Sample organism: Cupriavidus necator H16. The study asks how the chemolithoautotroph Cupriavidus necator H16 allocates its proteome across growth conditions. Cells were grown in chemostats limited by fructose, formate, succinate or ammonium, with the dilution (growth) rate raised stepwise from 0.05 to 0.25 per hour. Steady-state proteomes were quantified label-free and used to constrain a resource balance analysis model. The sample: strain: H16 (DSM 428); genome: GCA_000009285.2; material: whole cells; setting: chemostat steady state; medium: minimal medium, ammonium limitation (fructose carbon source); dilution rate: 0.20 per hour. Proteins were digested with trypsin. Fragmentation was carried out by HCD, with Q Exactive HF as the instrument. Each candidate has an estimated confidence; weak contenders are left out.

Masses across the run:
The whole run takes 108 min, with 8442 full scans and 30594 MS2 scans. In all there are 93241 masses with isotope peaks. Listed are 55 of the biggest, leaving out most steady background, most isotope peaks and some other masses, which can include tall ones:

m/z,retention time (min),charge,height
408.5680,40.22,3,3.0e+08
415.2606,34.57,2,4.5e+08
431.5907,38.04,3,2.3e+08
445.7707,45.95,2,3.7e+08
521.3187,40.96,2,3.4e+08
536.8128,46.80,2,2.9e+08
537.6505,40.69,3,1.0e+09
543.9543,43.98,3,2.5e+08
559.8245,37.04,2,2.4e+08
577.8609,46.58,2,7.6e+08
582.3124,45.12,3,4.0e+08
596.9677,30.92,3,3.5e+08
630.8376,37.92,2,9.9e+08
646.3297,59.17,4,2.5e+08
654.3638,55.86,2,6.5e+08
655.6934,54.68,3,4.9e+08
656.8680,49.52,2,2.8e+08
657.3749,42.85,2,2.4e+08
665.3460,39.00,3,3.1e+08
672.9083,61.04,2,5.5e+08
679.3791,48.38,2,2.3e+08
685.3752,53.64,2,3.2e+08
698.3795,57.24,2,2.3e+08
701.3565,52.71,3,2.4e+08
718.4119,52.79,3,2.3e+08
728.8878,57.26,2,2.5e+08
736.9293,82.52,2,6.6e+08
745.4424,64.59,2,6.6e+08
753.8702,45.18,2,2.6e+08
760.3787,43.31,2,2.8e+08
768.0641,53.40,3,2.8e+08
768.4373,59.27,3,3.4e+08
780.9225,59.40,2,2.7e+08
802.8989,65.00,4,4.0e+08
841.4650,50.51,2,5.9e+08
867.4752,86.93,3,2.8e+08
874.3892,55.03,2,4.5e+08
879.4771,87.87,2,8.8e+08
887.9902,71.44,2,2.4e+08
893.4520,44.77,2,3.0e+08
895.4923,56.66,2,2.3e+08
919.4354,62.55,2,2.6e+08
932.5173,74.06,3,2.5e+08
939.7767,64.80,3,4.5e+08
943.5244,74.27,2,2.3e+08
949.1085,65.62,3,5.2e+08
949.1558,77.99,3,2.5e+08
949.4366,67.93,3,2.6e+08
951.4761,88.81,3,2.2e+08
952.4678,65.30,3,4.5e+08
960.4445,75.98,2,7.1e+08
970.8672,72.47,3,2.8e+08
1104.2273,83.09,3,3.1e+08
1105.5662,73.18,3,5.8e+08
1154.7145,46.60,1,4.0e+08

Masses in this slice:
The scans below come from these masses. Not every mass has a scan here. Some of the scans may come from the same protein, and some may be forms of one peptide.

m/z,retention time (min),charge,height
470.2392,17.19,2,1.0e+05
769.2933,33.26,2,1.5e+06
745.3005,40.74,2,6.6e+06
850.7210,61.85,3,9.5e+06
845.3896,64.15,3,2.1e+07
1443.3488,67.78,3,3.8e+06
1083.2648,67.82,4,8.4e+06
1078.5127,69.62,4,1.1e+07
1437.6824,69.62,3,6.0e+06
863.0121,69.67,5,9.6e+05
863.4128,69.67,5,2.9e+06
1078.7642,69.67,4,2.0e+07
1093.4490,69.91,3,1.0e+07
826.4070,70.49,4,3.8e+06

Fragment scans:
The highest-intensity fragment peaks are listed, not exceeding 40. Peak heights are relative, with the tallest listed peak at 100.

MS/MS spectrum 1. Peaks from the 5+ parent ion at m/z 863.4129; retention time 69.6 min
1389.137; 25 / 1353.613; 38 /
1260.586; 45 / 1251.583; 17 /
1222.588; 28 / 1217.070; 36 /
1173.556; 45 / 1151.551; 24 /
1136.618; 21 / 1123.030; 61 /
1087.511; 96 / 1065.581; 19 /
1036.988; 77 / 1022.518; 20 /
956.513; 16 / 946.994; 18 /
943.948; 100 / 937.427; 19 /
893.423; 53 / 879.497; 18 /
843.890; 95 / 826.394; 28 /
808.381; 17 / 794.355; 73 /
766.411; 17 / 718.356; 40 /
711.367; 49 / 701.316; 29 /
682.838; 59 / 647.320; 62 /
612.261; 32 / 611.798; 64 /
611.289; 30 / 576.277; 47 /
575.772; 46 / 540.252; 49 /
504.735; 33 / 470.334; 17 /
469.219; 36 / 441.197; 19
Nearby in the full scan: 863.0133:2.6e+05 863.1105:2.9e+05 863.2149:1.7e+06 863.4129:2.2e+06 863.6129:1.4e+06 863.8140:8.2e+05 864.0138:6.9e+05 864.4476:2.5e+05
Peak assignments: 441.197 (internal DPVE), 469.219 (y3), 612.261 (internal PQDGVD), 701.316 (y11 2+), 711.367 (b7), 794.355 (y12 2+), 808.381 (b8-H2O), 826.394 (b8), 843.890 (y13 2+), 893.423 (y14 2+), 943.948 (y15 2+), 1022.518 (b10), 1036.988 (y16 2+), 1087.511 (y17 2+), 1123.030 (y18 2+), 1151.551 (b11), 1173.556 (y19 2+), 1217.070 (y20 2+), 1222.588 (b12), 1251.583 (y21-H2O 2+), 1260.586 (y21 2+), 1353.613 (y23 2+), 1389.137 (y24 2+)
Shortlist:
#1 ITPQDGVDPVEAAAAVAGESSTATWTVVWTDRLTAC[Carbamidomethyl]DMYR with an M+2 precursor | 0.90

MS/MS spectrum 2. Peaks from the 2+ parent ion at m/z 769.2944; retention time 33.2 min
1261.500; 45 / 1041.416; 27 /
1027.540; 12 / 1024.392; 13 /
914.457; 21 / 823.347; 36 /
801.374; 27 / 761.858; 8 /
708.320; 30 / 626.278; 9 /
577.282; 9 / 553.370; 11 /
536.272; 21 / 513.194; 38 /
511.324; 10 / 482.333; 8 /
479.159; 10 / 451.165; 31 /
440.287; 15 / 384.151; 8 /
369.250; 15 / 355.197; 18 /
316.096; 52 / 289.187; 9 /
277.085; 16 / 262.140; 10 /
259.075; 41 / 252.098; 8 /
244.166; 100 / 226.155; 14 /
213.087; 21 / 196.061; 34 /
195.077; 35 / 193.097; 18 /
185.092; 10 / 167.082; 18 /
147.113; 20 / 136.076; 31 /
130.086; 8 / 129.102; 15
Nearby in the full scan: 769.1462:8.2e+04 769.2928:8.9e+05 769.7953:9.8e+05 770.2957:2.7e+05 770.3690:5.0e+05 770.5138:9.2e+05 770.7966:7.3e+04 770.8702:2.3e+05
Peak assignments: 129.102 (y1-H2O), 130.086 (y1-NH3), 136.076 (imm Y), 147.113 (y1), 213.087 (b2-CH4SO), 226.155 (y2-H2O), 244.166 (y2), 259.075 (b2-H2O), 277.085 (b2), 316.096 (b3-H2O), 355.197 (y3-H2O), 479.159 (b4-H2O), 536.272 (y4), 708.320 (y6), 823.347 (y7), 1024.392 (y8-NH3), 1041.416 (y8), 1261.500 (y10)
Shortlist:
#1 EM[Oxidation]GYW[Dioxidation]DGDYEPK | 0.90

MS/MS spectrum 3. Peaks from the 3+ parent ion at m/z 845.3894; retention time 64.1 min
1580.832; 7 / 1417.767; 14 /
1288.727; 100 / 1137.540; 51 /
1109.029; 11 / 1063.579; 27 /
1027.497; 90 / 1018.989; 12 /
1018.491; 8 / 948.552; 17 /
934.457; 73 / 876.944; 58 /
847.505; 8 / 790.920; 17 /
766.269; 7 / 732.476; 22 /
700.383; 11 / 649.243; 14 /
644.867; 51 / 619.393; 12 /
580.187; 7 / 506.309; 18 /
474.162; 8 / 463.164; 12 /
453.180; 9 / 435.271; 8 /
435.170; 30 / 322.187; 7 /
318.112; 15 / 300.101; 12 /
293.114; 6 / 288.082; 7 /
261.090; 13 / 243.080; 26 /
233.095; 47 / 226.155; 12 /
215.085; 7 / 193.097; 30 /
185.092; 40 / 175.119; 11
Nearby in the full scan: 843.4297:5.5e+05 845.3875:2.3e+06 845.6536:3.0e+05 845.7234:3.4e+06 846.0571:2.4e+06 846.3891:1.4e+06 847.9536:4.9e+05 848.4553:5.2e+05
Peak assignments: 175.119 (y1), 226.155 (internal PK), 233.095 (a2), 243.080 (b2-H2O), 261.090 (b2), 288.082 (internal DGD), 293.114 (internal YE), 300.101 (b3-H2O), 318.112 (b3), 322.187 (y2), 435.271 (y3), 463.164 (b4-H2O), 474.162 (internal WDGD), 506.309 (y4), 619.393 (y5), 644.867 (y11 2+), 649.243 (b5-H2O), 700.383 (y12-H2O 2+), 732.476 (y6), 790.920 (y13 2+), 847.505 (y7), 876.944 (y15 2+), 934.457 (y16 2+), 948.552 (y8), 1018.491 (y17-H2O 2+), 1018.989 (y17-NH3 2+), 1027.497 (y17 2+), 1063.579 (y9), 1109.029 (y18 2+), 1137.540 (y19 2+), 1288.727 (y11), 1417.767 (y12), 1580.832 (y13)
Shortlist:
#1 EMGYWDGDYEPKDTDLLALFR | 0.99

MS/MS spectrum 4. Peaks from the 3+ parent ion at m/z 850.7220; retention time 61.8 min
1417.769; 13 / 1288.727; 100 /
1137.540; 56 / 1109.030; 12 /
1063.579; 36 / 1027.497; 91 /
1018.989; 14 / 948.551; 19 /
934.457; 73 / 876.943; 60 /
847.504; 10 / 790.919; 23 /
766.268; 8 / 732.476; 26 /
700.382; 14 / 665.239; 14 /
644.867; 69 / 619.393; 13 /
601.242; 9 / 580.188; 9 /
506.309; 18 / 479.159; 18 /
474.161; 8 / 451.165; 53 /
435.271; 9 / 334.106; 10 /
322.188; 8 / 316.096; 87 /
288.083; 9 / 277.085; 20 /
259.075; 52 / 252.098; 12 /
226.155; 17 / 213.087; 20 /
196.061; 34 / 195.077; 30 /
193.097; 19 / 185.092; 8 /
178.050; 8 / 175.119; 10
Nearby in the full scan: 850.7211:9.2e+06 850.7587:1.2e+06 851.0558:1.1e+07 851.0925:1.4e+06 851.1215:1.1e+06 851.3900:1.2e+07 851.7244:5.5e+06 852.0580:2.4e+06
Against scan 3, the neutral mass is about 16.00 Da heavier. Shared peaks include that scan's y11 2+, y12, y13 2+, y15 2+, y16 2+, y17 2+, y18 2+ and y19 2+. Moved by the same mass: scan 3's b2 to 277.085, b3 to 334.106.
Peak assignments: 175.119 (y1), 213.087 (b2-CH4SO), 226.155 (internal PK), 259.075 (b2-H2O), 277.085 (b2), 288.083 (internal DGD), 316.096 (b3-H2O), 322.188 (y2), 334.106 (b3), 435.271 (y3), 474.161 (internal WDGD), 479.159 (b4-H2O), 506.309 (y4), 619.393 (y5), 644.867 (y11 2+), 665.239 (b5-H2O), 700.382 (y12-H2O 2+), 732.476 (y6), 790.919 (y13 2+), 847.504 (y7), 876.943 (y15 2+), 934.457 (y16 2+), 948.551 (y8), 1018.989 (y17-NH3 2+), 1027.497 (y17 2+), 1063.579 (y9), 1109.030 (y18 2+), 1137.540 (y19 2+), 1288.727 (y11), 1417.769 (y12)
Shortlist:
#1 EM[Oxidation]GYWDGDYEPKDTDLLALFR | 0.99

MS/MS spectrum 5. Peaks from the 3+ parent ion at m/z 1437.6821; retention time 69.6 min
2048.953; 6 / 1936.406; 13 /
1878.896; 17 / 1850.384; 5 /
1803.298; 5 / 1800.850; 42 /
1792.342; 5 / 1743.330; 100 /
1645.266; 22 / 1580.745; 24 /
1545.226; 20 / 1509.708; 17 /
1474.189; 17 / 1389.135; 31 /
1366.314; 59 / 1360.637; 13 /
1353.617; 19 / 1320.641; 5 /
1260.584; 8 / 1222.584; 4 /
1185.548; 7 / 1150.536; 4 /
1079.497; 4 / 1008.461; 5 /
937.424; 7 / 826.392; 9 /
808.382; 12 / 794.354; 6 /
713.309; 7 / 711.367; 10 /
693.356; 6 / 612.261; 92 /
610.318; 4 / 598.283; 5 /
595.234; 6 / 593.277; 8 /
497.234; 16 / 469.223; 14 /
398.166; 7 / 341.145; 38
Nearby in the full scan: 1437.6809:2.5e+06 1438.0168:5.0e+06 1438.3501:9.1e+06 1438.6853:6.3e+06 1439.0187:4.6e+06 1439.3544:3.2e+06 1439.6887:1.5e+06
Peak assignments: 341.145 (internal PQD), 398.166 (internal PQDG), 469.223 (y3), 497.234 (internal PQDGV), 593.277 (y9 2+), 612.261 (internal PQDGVD), 693.356 (b7-H2O), 711.367 (b7), 794.354 (y12 2+), 808.382 (b8-H2O), 826.392 (b8), 1185.548 (y9), 1222.584 (b12), 1260.584 (y21 2+), 1353.617 (y23 2+), 1366.314 (y38 3+), 1389.135 (y24 2+), 1474.189 (y26 2+), 1509.708 (y27 2+), 1545.226 (y28 2+), 1580.745 (y29 2+), 1645.266 (y30 2+), 1743.330 (y32 2+), 1800.850 (y33 2+), 1850.384 (y34 2+), 1878.896 (b20), 1936.406 (y36 2+), 2048.953 (y38 2+)
Shortlist:
#1 ITPQDGVDPVEAAAAVAGESSTATWTVVWTDRLTAC[Carbamidomethyl]DMYR | 0.90

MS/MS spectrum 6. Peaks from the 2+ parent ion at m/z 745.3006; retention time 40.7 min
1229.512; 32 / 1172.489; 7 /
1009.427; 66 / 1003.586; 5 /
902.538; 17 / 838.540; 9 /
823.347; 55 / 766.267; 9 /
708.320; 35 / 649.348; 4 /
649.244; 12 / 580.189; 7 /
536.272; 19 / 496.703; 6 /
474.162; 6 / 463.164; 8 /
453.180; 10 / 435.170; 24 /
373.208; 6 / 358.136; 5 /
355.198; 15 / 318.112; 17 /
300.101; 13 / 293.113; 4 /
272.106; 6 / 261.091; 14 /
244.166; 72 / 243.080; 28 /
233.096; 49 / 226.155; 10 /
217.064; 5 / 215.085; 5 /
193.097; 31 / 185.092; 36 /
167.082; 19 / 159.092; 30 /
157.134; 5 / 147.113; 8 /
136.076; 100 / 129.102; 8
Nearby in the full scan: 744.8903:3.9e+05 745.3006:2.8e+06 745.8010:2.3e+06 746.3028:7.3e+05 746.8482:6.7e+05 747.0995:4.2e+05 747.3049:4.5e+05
Relative to scan 3, this peptide measures about 1044.56 Da lighter. The peaks in common include scan 3's b2 and b3. Shifted by that mass: that scan's y11 to 244.166 (y2 here), y12 to 373.208 (y3 here), y13 to 536.272 (y4 here).
Peak assignments: 129.102 (y1-H2O), 136.076 (imm Y), 147.113 (y1), 159.092 (imm W), 226.155 (y2-H2O), 233.096 (a2), 243.080 (b2-H2O), 244.166 (y2), 261.091 (b2), 293.113 (internal YE), 300.101 (b3-H2O), 318.112 (b3), 355.198 (y3-H2O), 373.208 (y3), 463.164 (b4-H2O), 474.162 (internal WDGD), 496.703 (y8-NH3 2+), 536.272 (y4), 649.244 (b5-H2O), 708.320 (y6), 823.347 (y7), 1009.427 (y8), 1172.489 (y9), 1229.512 (y10)
Shortlist:
#1 EMGYWDGDYEPK | 0.99

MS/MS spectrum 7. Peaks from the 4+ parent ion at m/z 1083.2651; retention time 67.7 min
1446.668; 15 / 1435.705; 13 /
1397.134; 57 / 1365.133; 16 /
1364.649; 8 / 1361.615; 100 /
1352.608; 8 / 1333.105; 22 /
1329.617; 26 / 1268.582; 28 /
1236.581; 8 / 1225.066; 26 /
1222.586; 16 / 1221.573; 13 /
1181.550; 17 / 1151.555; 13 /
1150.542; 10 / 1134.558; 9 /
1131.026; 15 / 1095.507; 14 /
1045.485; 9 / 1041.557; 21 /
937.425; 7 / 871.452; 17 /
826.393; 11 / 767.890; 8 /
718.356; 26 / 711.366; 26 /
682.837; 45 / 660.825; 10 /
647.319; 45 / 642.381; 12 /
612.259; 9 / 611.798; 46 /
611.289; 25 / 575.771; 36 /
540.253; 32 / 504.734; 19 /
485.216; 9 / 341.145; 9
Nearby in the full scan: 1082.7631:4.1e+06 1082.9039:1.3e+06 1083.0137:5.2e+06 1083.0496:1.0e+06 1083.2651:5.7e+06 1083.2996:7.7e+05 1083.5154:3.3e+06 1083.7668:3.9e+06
Peak assignments: 341.145 (internal PQD), 485.216 (y3), 612.259 (internal PQDGVD), 711.366 (b7), 826.393 (b8), 1095.507 (y17 2+), 1131.026 (y18 2+), 1151.555 (b11), 1181.550 (y19 2+), 1222.586 (b12), 1225.066 (y20 2+), 1236.581 (y21-CH4SO 2+), 1268.582 (y21 2+), 1329.617 (y23-CH4SO 2+), 1333.105 (y22 2+), 1352.608 (y23-H2O 2+), 1361.615 (y23 2+), 1365.133 (y24-CH4SO 2+), 1397.134 (y24 2+), 1435.705 (b15), 1446.668 (y25 2+)
Shortlist:
#1 ITPQDGVDPVEAAAAVAGESSTATWTVVWTDRLTAC[Carbamidomethyl]DM[Oxidation]YR with an M+3 precursor | 0.90

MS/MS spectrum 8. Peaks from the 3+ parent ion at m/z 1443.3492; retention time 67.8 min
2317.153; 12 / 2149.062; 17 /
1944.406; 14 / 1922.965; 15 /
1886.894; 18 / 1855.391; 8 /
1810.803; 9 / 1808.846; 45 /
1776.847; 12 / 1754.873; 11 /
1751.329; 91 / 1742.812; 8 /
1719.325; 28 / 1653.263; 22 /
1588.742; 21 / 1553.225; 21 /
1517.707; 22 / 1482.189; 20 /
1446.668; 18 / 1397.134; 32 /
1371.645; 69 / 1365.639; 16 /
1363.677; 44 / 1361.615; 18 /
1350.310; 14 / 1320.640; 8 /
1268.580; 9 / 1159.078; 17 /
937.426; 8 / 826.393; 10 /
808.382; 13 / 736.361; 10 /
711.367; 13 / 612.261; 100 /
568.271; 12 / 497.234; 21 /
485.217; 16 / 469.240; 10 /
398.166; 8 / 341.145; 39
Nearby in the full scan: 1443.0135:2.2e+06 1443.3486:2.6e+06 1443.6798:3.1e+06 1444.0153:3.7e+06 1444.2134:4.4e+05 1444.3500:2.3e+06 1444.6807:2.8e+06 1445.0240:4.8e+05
Peak assignments: 341.145 (internal PQD), 398.166 (internal PQDG), 485.217 (y3), 497.234 (internal PQDGV), 612.261 (internal PQDGVD), 711.367 (b7), 808.382 (b8-H2O), 826.393 (b8), 1268.580 (y21 2+), 1361.615 (y23 2+), 1371.645 (y38 3+), 1397.134 (y24 2+), 1446.668 (y25 2+), 1482.189 (y26 2+), 1517.707 (y27 2+), 1553.225 (y28 2+), 1588.742 (y29 2+), 1653.263 (y30 2+), 1719.325 (y32-CH4SO 2+), 1742.812 (y32-NH3 2+), 1751.329 (y32 2+), 1776.847 (y33-CH4SO 2+), 1808.846 (y33 2+), 1855.391 (b36-H2O 2+), 1886.894 (y35 2+), 1944.406 (y36 2+)
Shortlist:
#1 ITPQDGVDPVEAAAAVAGESSTATWTVVWTDRLTAC[Carbamidomethyl]DM[Oxidation]YR with an M+1 precursor | 0.90

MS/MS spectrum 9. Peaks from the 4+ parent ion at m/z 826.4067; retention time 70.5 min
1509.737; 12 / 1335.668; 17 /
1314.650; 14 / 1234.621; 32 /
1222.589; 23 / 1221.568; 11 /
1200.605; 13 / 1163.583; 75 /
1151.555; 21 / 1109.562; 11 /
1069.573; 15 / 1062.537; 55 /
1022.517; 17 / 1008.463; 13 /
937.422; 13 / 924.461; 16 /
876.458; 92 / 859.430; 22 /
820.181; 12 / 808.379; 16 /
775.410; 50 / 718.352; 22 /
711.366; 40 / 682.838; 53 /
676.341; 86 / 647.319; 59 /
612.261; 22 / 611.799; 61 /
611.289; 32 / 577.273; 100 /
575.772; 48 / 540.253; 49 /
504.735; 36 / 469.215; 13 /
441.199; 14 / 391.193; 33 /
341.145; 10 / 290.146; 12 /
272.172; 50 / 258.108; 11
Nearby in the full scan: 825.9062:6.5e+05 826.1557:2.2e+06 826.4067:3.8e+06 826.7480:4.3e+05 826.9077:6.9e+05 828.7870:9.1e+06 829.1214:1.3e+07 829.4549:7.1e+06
Peak assignments: 258.108 (internal AGE), 290.146 (y2), 341.145 (internal PQD), 391.193 (y3), 441.199 (internal DPVE), 577.273 (y4), 612.261 (internal PQDGVD), 676.341 (y5), 711.366 (b7), 775.410 (y6), 808.379 (b8-H2O), 859.430 (y7-NH3), 876.458 (y7), 1022.517 (b10), 1062.537 (y8), 1151.555 (b11), 1163.583 (y9), 1222.589 (b12), 1234.621 (y10), 1335.668 (y11), 1509.737 (y13)
Shortlist:
#1 ITPQDGVDPVEAAAAVAGESSTATWTVVWTDR with an M+2 precursor | 0.90

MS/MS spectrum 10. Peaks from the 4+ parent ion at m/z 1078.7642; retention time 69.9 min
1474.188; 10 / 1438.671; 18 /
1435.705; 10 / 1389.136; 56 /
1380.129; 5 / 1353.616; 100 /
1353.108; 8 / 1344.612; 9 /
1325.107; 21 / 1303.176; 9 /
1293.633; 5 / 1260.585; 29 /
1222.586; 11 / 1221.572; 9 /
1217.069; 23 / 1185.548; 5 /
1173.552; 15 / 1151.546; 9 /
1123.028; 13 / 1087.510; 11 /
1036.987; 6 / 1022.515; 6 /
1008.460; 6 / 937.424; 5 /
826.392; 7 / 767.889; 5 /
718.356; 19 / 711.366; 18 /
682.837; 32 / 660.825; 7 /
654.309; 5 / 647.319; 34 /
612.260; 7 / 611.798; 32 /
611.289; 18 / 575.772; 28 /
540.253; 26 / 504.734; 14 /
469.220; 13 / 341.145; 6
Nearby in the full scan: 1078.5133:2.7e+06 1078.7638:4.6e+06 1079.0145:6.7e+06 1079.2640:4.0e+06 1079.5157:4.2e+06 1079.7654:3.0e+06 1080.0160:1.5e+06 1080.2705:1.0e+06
Peak assignments: 341.145 (internal PQD), 469.220 (y3), 612.260 (internal PQDGVD), 711.366 (b7), 826.392 (b8), 1022.515 (b10), 1036.987 (y16 2+), 1087.510 (y17 2+), 1123.028 (y18 2+), 1173.552 (y19 2+), 1185.548 (y9), 1217.069 (y20 2+), 1222.586 (b12), 1260.585 (y21 2+), 1293.633 (b13), 1325.107 (y22 2+), 1344.612 (y23-H2O 2+), 1353.616 (y23 2+), 1380.129 (y24-H2O 2+), 1389.136 (y24 2+), 1435.705 (b15), 1438.671 (y25 2+), 1474.188 (y26 2+)
Shortlist:
#1 ITPQDGVDPVEAAAAVAGESSTATWTVVWTDRLTAC[Carbamidomethyl]DMYR with an M+1 precursor | 0.90

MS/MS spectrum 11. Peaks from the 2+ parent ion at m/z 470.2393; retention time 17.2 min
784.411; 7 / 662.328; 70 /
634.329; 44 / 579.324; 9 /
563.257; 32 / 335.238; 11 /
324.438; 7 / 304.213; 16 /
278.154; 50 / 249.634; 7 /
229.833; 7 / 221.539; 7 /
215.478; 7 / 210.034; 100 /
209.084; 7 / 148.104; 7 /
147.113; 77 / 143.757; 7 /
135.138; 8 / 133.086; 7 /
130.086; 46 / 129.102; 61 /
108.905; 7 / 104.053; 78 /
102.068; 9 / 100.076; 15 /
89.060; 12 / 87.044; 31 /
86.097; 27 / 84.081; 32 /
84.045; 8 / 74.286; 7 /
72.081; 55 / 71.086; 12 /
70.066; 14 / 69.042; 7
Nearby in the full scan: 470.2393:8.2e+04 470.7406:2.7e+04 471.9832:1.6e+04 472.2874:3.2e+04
Peak assignments: 72.081 (imm V), 84.081 (imm K-NH3), 104.053 (imm M), 129.102 (y1-H2O), 130.086 (y1-NH3), 147.113 (y1), 278.154 (y2), 563.257 (b5), 634.329 (a6), 662.328 (b6)
Shortlist:
#1 RYDAGVMK | 0.90

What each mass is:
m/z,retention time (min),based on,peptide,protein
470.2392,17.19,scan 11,RYDAGVMK,cbbL1 (or a close relative)
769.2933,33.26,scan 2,EM[Oxidation]GYW[Dioxidation]DGDYEPK,cbbL1 (or a close relative)
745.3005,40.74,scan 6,EMGYWDGDYEPK,cbbL1 (or a close relative)
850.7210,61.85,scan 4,EM[Oxidation]GYWDGDYEPKDTDLLALFR,cbbL1 (or a close relative)
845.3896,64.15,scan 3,EMGYWDGDYEPKDTDLLALFR,cbbL1 (or a close relative)
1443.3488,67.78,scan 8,ITPQDGVDPVEAAAAVAGESSTATWTVVWTDRLTAC[Carbamidomethyl]DM[Oxidation]YR with an M+1 precursor,cbbL1 (or a close relative)
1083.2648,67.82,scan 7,ITPQDGVDPVEAAAAVAGESSTATWTVVWTDRLTAC[Carbamidomethyl]DM[Oxidation]YR with an M+3 precursor,cbbL1 (or a close relative)
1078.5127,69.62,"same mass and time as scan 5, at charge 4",ITPQDGVDPVEAAAAVAGESSTATWTVVWTDRLTAC[Carbamidomethyl]DMYR,cbbL1 (or a close relative)
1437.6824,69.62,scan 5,ITPQDGVDPVEAAAAVAGESSTATWTVVWTDRLTAC[Carbamidomethyl]DMYR,cbbL1 (or a close relative)
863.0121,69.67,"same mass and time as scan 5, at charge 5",ITPQDGVDPVEAAAAVAGESSTATWTVVWTDRLTAC[Carbamidomethyl]DMYR,cbbL1 (or a close relative)
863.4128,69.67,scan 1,ITPQDGVDPVEAAAAVAGESSTATWTVVWTDRLTAC[Carbamidomethyl]DMYR with an M+2 precursor,cbbL1 (or a close relative)
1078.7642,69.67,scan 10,ITPQDGVDPVEAAAAVAGESSTATWTVVWTDRLTAC[Carbamidomethyl]DMYR with an M+1 precursor,cbbL1 (or a close relative)
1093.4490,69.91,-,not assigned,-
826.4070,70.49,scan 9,ITPQDGVDPVEAAAAVAGESSTATWTVVWTDR with an M+2 precursor,cbbL1 (or a close relative)

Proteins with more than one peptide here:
- Scans 1, 2, 3, 4, 5, 6, 7, 8, 9, 10 and 11: 5 peptides of Ribulose bisphosphate carboxylase large chain, chromosomal (cbbL1, Q0K1E0). These scans cover residues 14-21 and 24-84 of its 486 residues. Each could also come from a close relative.